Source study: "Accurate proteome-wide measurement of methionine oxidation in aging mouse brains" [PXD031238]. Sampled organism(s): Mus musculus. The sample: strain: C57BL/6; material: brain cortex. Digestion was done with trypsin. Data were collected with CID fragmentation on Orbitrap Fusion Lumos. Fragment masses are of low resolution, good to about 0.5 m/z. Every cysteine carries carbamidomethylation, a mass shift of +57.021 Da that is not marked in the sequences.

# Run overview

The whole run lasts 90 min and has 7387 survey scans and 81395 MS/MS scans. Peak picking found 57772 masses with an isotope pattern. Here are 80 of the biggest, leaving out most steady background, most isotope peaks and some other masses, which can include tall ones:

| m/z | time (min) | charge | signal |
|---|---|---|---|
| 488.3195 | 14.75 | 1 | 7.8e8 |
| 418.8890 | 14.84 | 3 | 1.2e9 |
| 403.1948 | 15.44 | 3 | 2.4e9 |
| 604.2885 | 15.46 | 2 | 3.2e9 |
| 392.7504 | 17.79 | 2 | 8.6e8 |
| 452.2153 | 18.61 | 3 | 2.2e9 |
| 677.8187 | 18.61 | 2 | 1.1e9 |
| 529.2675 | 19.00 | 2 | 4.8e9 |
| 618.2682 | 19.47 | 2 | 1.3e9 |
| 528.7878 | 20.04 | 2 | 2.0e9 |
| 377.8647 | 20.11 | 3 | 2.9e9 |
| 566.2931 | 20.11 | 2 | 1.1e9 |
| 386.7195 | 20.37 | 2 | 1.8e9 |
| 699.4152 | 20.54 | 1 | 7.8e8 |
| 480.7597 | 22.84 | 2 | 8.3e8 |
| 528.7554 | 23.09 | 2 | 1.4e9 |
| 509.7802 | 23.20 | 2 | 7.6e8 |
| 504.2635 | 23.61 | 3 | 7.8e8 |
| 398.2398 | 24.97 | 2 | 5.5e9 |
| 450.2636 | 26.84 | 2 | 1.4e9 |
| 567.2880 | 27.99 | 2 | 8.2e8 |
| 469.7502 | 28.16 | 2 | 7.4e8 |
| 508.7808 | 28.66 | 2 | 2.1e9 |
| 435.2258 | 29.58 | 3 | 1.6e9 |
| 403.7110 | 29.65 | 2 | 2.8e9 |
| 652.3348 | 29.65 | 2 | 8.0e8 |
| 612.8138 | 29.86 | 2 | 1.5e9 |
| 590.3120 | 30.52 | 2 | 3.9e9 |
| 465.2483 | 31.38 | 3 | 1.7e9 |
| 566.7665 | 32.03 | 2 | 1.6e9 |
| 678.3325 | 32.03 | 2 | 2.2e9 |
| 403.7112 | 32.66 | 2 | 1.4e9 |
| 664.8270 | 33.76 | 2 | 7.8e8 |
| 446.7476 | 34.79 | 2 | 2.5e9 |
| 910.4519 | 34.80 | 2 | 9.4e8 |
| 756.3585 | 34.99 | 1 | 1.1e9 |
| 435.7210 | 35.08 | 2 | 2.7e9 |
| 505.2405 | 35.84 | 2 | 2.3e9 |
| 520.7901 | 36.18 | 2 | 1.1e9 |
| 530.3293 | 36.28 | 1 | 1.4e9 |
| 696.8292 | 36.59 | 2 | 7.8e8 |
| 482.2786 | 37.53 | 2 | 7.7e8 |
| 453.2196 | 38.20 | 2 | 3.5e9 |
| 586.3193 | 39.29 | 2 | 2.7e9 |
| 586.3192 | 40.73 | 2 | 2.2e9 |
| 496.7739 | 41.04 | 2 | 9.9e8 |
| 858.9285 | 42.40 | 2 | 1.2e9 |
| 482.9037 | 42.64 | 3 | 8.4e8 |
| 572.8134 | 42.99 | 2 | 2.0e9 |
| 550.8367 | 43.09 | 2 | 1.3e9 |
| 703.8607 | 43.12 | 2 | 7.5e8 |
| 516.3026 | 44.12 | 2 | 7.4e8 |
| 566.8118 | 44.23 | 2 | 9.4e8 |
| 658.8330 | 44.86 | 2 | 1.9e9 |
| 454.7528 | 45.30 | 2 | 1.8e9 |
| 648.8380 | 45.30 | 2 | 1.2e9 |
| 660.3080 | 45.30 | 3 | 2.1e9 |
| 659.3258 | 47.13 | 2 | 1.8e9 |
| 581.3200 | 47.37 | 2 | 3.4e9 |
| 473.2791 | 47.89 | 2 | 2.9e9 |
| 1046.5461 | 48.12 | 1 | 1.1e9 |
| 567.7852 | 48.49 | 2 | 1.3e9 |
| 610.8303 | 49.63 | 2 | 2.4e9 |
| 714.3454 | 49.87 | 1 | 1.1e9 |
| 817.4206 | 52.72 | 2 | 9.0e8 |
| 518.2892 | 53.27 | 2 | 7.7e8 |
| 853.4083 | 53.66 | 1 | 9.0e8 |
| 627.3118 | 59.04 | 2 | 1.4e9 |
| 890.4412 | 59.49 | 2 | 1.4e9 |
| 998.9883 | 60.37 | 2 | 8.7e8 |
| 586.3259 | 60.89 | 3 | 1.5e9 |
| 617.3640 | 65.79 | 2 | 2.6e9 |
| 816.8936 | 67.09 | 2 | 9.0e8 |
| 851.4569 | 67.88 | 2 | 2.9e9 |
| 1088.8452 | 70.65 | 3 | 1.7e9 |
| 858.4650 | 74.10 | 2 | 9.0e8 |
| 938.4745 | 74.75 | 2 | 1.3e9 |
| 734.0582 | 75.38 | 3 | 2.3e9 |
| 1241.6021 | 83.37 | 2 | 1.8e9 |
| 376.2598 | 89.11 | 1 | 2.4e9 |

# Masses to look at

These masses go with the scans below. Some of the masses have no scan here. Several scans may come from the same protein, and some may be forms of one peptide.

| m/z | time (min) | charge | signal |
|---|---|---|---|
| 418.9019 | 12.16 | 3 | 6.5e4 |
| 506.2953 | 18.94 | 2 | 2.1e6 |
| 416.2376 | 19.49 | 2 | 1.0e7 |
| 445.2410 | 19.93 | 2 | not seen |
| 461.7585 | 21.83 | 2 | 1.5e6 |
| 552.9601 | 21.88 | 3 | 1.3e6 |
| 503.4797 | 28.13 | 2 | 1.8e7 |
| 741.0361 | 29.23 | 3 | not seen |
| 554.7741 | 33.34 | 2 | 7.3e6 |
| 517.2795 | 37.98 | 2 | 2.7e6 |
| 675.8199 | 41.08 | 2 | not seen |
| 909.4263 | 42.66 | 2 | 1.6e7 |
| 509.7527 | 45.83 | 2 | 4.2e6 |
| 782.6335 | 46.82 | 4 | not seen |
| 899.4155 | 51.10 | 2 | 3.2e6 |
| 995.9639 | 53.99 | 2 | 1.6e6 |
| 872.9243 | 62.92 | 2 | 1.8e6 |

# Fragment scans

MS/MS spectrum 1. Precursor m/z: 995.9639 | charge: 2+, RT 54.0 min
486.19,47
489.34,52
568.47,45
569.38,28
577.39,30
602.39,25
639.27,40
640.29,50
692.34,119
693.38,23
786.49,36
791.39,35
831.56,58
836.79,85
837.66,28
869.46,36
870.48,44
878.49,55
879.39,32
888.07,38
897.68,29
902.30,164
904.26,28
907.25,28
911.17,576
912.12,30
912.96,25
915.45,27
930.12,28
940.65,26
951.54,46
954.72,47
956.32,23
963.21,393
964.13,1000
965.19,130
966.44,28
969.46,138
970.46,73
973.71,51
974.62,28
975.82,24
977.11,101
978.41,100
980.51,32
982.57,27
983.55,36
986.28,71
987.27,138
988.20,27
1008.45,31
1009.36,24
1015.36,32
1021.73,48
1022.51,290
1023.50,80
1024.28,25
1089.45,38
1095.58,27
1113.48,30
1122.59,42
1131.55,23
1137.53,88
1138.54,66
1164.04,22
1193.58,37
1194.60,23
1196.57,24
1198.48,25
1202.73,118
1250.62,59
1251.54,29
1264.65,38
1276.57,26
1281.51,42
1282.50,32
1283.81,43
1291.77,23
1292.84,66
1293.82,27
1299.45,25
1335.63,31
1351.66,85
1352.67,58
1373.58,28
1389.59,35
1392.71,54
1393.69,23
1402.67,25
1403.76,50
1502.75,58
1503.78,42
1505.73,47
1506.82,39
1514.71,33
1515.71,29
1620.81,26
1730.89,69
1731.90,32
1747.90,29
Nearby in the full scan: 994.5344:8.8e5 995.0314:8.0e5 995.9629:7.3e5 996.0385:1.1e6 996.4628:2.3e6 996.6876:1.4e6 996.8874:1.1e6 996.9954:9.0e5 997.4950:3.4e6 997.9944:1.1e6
Sequence: SELFYTLN[Deamidated]GSSVDSQQSK (0.99)
Fragment assignments: y10 at 1022.51; prec-H2O^2 at 987.27; b8 at 969.46; y6 at 692.34; y11 at 1137.53; y13 at 1351.66; y10 iso1 at 1023.50; b8 iso1 at 970.46; y11 iso1 at 1138.54; y12 at 1250.62; y13 iso1 at 1352.67; y8 at 878.49; b5 at 640.29; b8-H2O at 951.54; y7 at 791.39; y14 at 1514.71; y8 iso1 at 879.39; b9-H2O at 1008.45; y5 at 577.39; b10 at 1113.48; y12 iso1 at 1251.54; y14 iso1 at 1515.71; b10-H2O at 1095.58; b9-H2O iso1 at 1009.36; y6 iso1 at 693.38

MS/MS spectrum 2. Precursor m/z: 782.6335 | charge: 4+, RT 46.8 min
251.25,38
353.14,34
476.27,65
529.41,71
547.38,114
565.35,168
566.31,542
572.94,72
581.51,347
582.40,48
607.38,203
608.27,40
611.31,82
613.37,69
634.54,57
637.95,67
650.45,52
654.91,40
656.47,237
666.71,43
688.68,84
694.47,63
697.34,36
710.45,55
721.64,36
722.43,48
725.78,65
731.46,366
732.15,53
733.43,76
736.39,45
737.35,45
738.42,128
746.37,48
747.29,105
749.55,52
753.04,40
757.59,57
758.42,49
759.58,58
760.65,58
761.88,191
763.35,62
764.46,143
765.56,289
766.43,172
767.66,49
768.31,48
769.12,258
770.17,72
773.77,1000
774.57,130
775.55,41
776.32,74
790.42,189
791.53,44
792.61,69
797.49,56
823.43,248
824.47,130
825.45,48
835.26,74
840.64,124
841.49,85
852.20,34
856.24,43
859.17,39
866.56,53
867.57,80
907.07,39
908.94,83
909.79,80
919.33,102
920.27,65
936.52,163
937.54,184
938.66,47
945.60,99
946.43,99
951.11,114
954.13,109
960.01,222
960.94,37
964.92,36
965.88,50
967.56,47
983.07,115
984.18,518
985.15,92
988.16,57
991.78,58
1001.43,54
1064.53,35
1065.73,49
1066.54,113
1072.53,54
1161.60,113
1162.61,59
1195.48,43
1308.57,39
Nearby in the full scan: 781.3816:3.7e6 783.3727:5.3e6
Sequence: HLANATTDLM[Oxidation]KLDHEEEPQLSEPYLSK as its M+2 isotope (0.98)
Fragment assignments: y10^2 at 581.51; y7 at 823.43; y5 at 607.38; b9 at 937.54; y8 at 936.52; b17^2 at 983.07; y10 at 1161.60; b10-H2O at 1066.54; y10 iso1 at 1162.61; b9 iso1 at 938.66; y6 at 736.39; b2 at 251.25; y9 at 1064.53

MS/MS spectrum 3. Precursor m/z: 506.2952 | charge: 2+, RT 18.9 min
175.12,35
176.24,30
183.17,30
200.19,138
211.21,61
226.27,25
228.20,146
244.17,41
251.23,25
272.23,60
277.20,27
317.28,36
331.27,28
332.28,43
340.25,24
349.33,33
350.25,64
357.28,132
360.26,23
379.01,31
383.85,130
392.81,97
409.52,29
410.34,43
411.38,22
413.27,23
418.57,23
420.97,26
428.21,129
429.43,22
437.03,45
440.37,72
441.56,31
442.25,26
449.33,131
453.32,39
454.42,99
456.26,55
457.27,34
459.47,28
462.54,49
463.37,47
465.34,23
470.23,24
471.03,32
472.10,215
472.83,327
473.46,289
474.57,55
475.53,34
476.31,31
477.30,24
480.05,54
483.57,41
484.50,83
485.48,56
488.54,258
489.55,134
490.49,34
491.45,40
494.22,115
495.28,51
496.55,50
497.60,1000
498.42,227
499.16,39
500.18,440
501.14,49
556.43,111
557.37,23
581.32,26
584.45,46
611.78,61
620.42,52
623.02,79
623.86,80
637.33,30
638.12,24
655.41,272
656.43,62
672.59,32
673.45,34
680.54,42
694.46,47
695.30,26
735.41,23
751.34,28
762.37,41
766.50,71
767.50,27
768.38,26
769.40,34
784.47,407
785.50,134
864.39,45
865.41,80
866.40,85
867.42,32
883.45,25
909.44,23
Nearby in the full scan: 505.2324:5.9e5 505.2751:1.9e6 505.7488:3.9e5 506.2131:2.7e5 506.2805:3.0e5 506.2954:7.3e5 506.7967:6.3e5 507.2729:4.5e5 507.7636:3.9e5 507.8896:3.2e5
Sequence: NLEVKPSPK (0.99)
Fragment assignments: prec-H2O^2 at 497.60; y7 at 784.47; y6 at 655.41; b2 at 228.20; a2 at 200.19; y7 iso1 at 785.50; b3 at 357.28; y8^2 at 449.33; y7-H2O^2 at 383.85; y4 at 428.21; y5 at 556.43; y7^2 at 392.81; b8 at 865.41; y7-H2O at 766.50; y6 iso1 at 656.43; b2-NH3 at 211.21; b4 at 456.26; b5 at 584.45; y2 at 244.17; y3 at 331.27; b3-NH3 at 340.25; y5 iso1 at 557.37

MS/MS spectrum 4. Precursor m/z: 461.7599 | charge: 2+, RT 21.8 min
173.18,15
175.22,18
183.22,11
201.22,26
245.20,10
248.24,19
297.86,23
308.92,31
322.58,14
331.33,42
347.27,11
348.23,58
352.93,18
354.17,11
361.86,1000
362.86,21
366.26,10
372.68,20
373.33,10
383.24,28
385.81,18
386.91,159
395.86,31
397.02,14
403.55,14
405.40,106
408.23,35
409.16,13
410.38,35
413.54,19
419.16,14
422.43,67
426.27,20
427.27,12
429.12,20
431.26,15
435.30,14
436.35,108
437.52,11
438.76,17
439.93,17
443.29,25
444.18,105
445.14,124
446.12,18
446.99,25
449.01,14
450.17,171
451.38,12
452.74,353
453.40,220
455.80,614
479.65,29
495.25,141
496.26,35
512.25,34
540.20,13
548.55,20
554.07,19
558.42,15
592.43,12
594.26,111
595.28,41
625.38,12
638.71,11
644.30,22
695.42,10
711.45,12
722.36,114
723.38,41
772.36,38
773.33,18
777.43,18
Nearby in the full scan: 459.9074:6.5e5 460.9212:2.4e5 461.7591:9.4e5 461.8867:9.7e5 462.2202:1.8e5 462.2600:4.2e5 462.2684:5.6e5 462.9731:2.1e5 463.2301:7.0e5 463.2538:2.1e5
Sequence: LSPLEHAR (0.95)
Fragment assignments: y6^2 at 361.86; prec-H2O^2 at 452.74; y4-NH3 at 495.25; y6 at 722.36; y7^2 at 405.40; y6 iso1 at 723.38; y4-NH3 iso1 at 496.26; y3 at 383.24; b2 at 201.22

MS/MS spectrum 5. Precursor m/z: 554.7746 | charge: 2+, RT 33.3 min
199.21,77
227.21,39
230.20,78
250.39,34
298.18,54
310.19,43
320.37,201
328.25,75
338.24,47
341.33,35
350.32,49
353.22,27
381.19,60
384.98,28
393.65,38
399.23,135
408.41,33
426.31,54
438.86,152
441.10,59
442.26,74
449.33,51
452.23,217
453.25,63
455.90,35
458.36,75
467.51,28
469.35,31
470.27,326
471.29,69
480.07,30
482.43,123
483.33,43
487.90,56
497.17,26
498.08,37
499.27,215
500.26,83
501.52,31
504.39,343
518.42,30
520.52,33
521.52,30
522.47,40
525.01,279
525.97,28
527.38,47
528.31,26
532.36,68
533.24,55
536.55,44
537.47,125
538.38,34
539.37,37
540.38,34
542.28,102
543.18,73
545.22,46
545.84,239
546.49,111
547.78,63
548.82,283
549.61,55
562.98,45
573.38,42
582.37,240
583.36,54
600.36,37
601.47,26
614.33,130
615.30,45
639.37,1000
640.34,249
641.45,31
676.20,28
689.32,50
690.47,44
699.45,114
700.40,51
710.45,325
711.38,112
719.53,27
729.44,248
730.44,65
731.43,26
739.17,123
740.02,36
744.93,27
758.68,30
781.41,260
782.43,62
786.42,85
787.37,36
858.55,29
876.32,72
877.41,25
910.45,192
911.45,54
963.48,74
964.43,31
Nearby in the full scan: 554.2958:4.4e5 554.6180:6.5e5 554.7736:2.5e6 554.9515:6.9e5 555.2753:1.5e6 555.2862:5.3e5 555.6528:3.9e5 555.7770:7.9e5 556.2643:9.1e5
Sequence: TPEAAPGFYR (0.99)
Fragment assignments: y5 at 639.37; y9^2 at 504.39; b5 at 470.27; y6 at 710.45; y7 at 781.41; y5 iso1 at 640.34; prec-H2O^2 at 545.84; b5-H2O at 452.23; y5^2 at 320.37; y8 at 910.45; b4 at 399.23; y6 iso1 at 711.38; y4 at 542.28; b2 at 199.21; b3 at 328.25; b5 iso1 at 471.29; b5-H2O iso1 at 453.25; y7 iso1 at 782.43; b4-H2O at 381.19; y8 iso1 at 911.45; y2 at 338.24; b3-H2O at 310.19

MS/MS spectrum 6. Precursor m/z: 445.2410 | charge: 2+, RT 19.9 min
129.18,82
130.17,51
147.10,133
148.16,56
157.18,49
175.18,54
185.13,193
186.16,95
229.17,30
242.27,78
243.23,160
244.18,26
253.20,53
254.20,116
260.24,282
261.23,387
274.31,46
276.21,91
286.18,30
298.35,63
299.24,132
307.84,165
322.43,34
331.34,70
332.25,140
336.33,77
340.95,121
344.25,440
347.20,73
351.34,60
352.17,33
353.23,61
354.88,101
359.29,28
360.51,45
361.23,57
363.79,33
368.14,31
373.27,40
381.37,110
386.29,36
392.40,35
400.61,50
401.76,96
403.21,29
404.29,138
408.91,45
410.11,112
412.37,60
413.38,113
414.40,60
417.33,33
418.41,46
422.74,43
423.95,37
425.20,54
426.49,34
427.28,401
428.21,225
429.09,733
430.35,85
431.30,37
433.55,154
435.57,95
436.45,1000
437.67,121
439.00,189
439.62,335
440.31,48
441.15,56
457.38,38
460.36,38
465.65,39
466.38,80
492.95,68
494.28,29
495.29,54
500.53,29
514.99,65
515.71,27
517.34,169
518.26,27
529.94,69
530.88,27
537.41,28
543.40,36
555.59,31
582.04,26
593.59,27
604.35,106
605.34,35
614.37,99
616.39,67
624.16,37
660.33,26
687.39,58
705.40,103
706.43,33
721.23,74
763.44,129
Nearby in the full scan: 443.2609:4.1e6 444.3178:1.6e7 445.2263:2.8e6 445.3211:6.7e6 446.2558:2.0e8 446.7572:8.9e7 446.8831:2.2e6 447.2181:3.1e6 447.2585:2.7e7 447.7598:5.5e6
Sequence: SPTSGLATR (0.99)
Fragment assignments: prec-H2O^2 at 436.45; y7-H2O^2 at 344.25; b2 at 185.13; y5 at 517.34; y6 at 604.35; y7 at 705.40; b7 at 614.37; y8^2 at 401.76; y2 at 276.21; b5 at 430.35; y3 at 347.20; y1 at 175.18; b4 at 373.27; y4 at 460.36; b6 at 543.40; y6 iso1 at 605.34; y7 iso1 at 706.43; b3 at 286.18; y5 iso1 at 518.26

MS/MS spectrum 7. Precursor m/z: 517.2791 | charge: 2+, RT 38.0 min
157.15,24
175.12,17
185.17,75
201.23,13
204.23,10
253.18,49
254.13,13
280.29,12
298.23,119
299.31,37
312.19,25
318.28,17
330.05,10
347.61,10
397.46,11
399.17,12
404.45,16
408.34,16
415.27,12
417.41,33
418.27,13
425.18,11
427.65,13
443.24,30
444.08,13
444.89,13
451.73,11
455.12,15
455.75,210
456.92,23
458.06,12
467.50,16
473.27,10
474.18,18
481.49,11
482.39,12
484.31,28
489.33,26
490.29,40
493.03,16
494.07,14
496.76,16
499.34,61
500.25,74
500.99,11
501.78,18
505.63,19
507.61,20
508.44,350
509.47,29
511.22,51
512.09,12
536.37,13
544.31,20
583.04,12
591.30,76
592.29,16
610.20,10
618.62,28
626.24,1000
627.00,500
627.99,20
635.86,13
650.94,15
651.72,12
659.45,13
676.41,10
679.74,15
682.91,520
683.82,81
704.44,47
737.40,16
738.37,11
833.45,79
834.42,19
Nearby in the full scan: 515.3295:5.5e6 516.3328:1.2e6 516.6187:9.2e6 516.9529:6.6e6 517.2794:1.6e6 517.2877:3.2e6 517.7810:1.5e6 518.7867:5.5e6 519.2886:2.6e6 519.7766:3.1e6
Sequence: LSELTDSLR (0.90)
Fragment assignments: prec-H2O^2 at 508.44; y7 at 833.45; y5 at 591.30; y6 at 704.44; y4 at 490.29; y7^2 at 417.41; b4 at 443.24; b3-H2O at 312.19; y1-H2O at 157.15; y7 iso1 at 834.42; y5 iso1 at 592.29

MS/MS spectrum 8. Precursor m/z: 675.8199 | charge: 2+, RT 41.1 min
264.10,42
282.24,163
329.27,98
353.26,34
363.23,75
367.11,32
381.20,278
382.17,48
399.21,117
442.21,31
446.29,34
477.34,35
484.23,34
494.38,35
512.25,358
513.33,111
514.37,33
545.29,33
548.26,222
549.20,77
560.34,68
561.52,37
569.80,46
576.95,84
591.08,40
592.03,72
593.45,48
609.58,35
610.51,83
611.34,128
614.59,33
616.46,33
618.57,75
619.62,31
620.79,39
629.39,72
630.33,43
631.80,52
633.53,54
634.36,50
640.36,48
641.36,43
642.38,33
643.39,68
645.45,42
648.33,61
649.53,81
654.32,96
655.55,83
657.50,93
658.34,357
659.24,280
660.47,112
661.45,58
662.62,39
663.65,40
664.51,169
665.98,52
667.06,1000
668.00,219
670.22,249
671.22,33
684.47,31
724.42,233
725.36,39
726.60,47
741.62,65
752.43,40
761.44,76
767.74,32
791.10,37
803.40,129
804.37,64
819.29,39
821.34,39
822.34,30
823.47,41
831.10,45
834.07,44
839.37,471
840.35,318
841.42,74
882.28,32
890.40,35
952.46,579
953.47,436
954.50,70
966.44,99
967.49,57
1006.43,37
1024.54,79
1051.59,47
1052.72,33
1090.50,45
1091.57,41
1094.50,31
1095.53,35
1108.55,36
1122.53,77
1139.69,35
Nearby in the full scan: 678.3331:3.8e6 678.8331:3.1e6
Sequence: DPSVLYQYQTH (0.99)
Fragment assignments: prec-H2O^2 at 667.06; y7 at 952.46; y6 at 839.37; y7 iso1 at 953.47; b5 at 512.25; y5-H2O or b6-NH3 at 658.34; y6 iso1 at 840.35; b4-H2O at 381.20; y4 at 548.26; b3-H2O at 282.24; b7 at 803.40; b4 at 399.21; b5 iso1 at 513.33; b8 at 966.44; y4 iso1 at 549.20; b7 iso1 at 804.37; b8 iso1 at 967.49; y8 at 1051.59; y6-H2O at 821.34; y8 iso1 at 1052.72; b9 at 1094.50

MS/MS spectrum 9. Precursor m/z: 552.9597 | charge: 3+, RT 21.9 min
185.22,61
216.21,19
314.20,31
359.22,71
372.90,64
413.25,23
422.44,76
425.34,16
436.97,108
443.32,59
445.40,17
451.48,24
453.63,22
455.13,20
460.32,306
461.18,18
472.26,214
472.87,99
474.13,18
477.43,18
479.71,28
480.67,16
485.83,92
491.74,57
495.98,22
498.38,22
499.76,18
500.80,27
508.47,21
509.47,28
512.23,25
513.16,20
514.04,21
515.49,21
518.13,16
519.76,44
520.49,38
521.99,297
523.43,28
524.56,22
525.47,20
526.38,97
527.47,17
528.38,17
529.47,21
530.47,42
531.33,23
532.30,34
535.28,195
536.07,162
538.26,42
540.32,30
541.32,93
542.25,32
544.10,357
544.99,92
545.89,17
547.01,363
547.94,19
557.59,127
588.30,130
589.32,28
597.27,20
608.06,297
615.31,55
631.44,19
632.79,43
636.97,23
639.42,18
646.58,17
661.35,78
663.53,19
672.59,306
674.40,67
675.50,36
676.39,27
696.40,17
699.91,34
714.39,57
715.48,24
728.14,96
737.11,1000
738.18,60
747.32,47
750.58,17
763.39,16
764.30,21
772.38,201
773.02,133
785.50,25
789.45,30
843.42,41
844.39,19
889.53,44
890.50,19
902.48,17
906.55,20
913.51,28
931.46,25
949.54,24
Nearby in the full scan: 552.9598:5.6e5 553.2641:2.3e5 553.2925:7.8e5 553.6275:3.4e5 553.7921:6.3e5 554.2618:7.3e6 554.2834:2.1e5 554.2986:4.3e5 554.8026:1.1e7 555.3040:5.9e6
Sequence: IAEETAVAQRPGGTTR (0.99)
Fragment assignments: y14^2 at 737.11; prec-H2O^3 at 547.01; b5 at 544.10; y13^2 at 672.59; y10^2 at 521.99; y12^2 at 608.06; y9^2 at 472.26; y15^2 at 772.38; b10^2 at 535.28; y6 at 588.30; y11^2 at 557.59; y8^2 at 436.97; b10-H2O^2 or b5-H2O at 526.38; y14-H2O^2 at 728.14; b5 iso1 at 544.99; y3-H2O at 359.22; b2 at 185.22; b4 at 443.32; b7 at 714.39; b6 at 615.31; b3 at 314.20; y6 iso1 at 589.32; b9 at 913.51; b8 at 785.50; b7 iso1 at 715.48

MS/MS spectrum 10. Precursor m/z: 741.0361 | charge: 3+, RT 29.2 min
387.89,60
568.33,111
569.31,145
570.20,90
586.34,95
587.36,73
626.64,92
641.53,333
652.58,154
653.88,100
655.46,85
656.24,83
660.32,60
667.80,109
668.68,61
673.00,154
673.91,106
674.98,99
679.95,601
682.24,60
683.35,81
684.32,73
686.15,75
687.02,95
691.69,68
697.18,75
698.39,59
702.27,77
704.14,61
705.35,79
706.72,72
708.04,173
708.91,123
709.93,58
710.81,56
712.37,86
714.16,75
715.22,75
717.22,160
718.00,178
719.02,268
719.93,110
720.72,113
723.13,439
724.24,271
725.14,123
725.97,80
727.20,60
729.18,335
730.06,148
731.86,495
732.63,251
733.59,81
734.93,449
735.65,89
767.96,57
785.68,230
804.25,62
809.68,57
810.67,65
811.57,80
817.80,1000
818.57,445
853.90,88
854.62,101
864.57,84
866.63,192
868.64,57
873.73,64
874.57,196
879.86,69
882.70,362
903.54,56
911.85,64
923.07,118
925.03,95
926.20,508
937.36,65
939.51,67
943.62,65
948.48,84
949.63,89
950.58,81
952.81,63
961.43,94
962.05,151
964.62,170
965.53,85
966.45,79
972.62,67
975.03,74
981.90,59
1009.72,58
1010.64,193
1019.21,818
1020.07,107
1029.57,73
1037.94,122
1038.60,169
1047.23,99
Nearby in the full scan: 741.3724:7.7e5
Sequence: ALDASGHHETLGEEQRPVFK (0.99)
Fragment assignments: y18^2 at 1019.21; y18^3 at 679.95; y16^2 at 926.20; y15^2 at 882.70; y17^3 at 641.53; y13^2 at 785.68; b16^2 at 866.63; b18^2 at 964.62; y12^2 at 717.22; y11^2 at 652.58; b19^2 at 1037.94; y17^2 at 961.43; y14^2 at 853.90; y7 at 903.54

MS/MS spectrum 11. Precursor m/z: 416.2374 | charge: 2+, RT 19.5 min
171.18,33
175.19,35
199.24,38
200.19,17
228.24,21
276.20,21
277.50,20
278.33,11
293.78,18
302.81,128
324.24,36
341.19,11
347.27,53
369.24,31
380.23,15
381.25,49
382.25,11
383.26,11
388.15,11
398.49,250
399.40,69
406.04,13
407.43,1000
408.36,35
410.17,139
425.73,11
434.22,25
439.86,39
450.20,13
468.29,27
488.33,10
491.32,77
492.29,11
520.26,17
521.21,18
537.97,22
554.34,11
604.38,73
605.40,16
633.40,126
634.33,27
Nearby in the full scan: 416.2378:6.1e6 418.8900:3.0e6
Sequence: QVLGSATR (0.99)
Fragment assignments: prec-H2O^2 at 407.43; b4 at 398.49; y6^2 at 302.81; y5 at 491.32; y6 at 604.38; b4 iso1 at 399.40; y3 at 347.27; b4-NH3 at 381.25; b3-NH3 at 324.24; y1 at 175.19; b5-NH3 at 468.29; y4 at 434.22; b2 at 228.24; y2 at 276.20; y6 iso1 at 605.40; b4-NH3 iso1 at 382.25; y5 iso1 at 492.29

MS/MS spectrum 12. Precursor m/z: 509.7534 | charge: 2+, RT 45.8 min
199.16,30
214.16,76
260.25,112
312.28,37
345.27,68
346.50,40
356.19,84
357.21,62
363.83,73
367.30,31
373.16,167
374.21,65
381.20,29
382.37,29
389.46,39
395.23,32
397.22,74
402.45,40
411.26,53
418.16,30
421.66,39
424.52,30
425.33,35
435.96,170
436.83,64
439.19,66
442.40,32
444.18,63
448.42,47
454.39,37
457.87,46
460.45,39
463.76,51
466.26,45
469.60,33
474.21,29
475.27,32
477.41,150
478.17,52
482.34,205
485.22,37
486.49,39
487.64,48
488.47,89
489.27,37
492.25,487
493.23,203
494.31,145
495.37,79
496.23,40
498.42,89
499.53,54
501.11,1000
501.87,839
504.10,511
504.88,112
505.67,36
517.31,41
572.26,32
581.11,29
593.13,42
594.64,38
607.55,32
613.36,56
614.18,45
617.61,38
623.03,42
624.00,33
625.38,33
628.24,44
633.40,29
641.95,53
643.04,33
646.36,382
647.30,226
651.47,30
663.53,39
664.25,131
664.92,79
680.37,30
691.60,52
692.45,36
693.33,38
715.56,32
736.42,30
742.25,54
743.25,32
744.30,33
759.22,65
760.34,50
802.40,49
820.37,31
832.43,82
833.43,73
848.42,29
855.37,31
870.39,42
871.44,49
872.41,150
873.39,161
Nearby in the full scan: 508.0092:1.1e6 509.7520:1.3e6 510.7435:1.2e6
Sequence: WWEQEIK (0.99)
Fragment assignments: prec-H2O^2 at 501.11; y5 at 646.36; b2 at 373.16; b6 at 872.41; y2 at 260.25; b2-NH3 at 356.19; y6 at 832.43; a2 at 345.27; y4 at 517.31; b6-NH3 at 855.37; a3 at 474.21

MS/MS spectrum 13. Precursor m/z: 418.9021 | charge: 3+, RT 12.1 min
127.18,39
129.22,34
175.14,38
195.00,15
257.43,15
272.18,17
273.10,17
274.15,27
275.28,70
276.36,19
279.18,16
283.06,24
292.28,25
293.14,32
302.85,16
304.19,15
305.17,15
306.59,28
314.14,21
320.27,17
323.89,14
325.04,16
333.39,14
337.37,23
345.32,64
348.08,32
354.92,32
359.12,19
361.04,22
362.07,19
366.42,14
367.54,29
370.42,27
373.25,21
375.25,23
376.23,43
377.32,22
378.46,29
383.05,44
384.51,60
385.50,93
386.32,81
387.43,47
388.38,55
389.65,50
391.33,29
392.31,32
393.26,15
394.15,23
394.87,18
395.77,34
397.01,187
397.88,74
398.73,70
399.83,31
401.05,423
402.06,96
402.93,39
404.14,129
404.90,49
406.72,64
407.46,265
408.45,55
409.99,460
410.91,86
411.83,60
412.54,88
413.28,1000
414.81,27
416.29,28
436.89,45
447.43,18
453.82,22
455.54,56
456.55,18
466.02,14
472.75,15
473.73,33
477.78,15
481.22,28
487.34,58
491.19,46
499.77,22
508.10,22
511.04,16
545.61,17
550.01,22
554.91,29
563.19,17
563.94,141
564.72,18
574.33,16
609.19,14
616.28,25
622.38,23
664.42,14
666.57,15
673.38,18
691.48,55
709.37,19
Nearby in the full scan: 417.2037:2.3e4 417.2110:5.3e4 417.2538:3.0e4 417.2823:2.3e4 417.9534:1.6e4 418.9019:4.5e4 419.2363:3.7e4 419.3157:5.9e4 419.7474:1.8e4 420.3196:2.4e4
Sequence: KKSHTGEAAAVR (0.99)
Fragment assignments: prec-H2O^3 at 413.28; y11^2 at 563.94; y3 at 345.32; y5 at 487.34; y1 at 175.14; y4 at 416.29; b4 at 481.22; y2 at 274.15; y6 at 616.28

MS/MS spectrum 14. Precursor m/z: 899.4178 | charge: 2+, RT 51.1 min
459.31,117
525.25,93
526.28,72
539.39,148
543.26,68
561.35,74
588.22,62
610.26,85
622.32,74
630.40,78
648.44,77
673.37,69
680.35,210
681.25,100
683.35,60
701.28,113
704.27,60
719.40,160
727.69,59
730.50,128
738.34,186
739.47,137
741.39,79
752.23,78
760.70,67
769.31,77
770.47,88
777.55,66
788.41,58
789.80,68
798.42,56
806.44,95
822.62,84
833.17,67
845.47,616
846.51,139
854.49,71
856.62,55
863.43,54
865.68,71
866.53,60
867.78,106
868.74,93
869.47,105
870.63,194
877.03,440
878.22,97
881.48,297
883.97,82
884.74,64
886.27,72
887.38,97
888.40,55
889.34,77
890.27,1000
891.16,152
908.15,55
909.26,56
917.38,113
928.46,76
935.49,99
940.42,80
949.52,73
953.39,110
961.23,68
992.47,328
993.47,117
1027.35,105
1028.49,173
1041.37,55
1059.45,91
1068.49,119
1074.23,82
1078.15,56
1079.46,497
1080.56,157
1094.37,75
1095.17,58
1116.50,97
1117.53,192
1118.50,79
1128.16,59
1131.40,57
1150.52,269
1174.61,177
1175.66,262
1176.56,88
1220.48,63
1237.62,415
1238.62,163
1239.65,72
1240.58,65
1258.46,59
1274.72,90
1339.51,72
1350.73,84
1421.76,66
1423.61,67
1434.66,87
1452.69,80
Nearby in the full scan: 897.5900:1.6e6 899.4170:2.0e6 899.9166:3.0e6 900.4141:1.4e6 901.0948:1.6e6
Sequence: SSSDALSASFN[Deamidated]GDVLGNR (0.99)
Fragment assignments: prec-H2O^2 at 890.27; y8 at 845.47; y10 at 1079.46; y12 at 1237.62; y9 at 992.47; y11 at 1150.52; y12 iso1 at 1238.62; b8 at 719.40; y10 iso1 at 1080.56; y8 iso1 at 846.51; y7 at 730.50; b11 at 1068.49; y4 at 459.31; y9 iso1 at 993.47; b8-H2O at 701.28; b10 at 953.39; b10-H2O at 935.49; b9 at 806.44; b15-H2O at 1434.66; y13 at 1350.73; b15 at 1452.69; b7-H2O at 630.40; b7 at 648.44; b6 at 561.35; b14 at 1339.51; y6 at 673.37; b6-H2O at 543.26; y14 at 1421.76; b13 at 1240.58; b9-H2O at 788.41

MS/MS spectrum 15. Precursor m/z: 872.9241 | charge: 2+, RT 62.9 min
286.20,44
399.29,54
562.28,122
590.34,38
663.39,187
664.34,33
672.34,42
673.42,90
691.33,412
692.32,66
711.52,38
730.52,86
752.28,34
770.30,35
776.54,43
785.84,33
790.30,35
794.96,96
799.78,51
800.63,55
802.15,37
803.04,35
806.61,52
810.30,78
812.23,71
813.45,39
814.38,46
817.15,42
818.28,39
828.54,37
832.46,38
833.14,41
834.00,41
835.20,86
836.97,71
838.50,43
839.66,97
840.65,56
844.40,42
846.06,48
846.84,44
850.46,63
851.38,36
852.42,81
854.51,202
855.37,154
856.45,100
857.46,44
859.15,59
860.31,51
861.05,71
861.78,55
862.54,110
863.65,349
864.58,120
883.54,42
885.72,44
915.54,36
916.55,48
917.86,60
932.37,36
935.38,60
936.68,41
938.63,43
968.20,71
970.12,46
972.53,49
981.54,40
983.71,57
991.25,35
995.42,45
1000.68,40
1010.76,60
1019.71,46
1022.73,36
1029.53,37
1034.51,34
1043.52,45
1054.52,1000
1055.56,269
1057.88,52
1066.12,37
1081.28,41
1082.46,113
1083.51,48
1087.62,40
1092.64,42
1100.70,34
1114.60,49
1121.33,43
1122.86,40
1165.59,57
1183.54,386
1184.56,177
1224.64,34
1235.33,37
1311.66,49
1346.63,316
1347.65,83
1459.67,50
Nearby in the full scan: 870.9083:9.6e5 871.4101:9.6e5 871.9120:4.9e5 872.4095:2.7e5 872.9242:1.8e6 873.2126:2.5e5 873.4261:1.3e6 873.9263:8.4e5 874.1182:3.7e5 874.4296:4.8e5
Sequence: GVEIYEPFFTQGETK (0.99)
Fragment assignments: y9 at 1054.52; b6 at 691.33; y10 at 1183.54; prec-H2O^2 at 863.65; y11 at 1346.63; y9 iso1 at 1055.56; y6 at 663.39; y10 iso1 at 1184.56; y5 or b5 at 562.28; b9 at 1082.46; y13^2 at 794.96; b6-H2O at 673.42; y12^2 at 730.52; y11 iso1 at 1347.65; y7 at 810.30; b6 iso1 at 692.32; b8 at 935.38; b4 at 399.29; y12 at 1459.67; b11 at 1311.66; b9 iso1 at 1083.51; b3 at 286.20; b7-H2O at 770.30; y6 iso1 at 664.34

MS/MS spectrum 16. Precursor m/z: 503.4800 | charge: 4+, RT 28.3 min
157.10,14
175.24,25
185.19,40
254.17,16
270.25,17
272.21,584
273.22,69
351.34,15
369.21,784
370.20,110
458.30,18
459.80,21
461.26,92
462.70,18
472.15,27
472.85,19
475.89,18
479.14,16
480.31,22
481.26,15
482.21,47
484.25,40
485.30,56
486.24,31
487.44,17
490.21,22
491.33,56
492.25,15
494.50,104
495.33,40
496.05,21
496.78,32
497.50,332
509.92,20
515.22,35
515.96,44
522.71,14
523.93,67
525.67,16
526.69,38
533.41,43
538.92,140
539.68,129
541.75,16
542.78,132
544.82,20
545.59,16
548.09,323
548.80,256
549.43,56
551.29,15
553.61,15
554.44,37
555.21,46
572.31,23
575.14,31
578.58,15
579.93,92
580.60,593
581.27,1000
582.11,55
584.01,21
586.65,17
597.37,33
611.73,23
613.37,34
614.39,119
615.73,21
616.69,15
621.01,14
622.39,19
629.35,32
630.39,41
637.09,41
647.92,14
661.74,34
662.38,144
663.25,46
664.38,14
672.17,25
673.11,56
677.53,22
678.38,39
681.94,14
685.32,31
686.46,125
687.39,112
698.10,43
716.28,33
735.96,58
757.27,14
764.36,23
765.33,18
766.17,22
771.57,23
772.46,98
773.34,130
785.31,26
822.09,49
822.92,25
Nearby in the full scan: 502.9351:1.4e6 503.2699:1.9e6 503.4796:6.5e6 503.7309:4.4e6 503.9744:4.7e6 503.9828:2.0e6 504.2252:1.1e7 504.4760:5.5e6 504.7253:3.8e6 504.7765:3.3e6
Sequence: none found

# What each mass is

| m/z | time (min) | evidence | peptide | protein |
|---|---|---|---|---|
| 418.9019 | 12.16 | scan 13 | KKSHTGEAAAVR | Bcl2l13 |
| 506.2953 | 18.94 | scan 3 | NLEVKPSPK | Dop1a |
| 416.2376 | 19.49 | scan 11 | QVLGSATR | Uap1 |
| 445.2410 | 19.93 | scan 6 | SPTSGLATR | Stxbp5l |
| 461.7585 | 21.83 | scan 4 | LSPLEHAR | Arhgap44 |
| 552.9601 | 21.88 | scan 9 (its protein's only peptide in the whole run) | IAEETAVAQRPGGTTR | Golga1 (rests on one peptide) |
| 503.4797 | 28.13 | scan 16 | unknown | - |
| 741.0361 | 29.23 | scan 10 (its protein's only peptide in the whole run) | ALDASGHHETLGEEQRPVFK | Itfg2 (rests on one peptide) |
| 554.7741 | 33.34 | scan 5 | TPEAAPGFYR | Stxbp5l |
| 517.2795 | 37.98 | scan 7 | LSELTDSLR | Dop1a |
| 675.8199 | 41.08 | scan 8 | DPSVLYQYQTH | Arhgap32 |
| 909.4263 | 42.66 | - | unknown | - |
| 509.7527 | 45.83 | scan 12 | WWEQEIK | Mdga2 |
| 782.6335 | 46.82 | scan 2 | HLANATTDLM[Oxidation]KLDHEEEPQLSEPYLSK as its M+2 isotope | Gdap1l1 |
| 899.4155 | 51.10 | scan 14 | SSSDALSASFN[Deamidated]GDVLGNR | Arhgap32 |
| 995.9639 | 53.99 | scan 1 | SELFYTLN[Deamidated]GSSVDSQQSK | Cyld |
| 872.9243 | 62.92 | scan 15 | GVEIYEPFFTQGETK | Mdga2 |

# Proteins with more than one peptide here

- Scans 3 and 7: 2 peptides of Protein DOP1A (Dop1a, Q8BL99). These scans cover residues 523-531 and 1947-1955 of its 2399 residues.
- Scans 5 and 6: 2 peptides of Stxbp5l protein (Stxbp5l, B7ZN50). These scans cover residues 721-739 of its 1032 residues.
- Scans 8 and 14: 2 peptides of Rho GTPase-activating protein 32 (Arhgap32, Q811P8). These scans cover residues 730-747 and 2002-2012 of its 2089 residues.
- Scans 12 and 15: 2 peptides of MAM domain-containing glycosylphosphatidylinositol anchor protein 2 (Mdga2, P60755). These scans cover residues 185-199 and 683-689 of its 949 residues.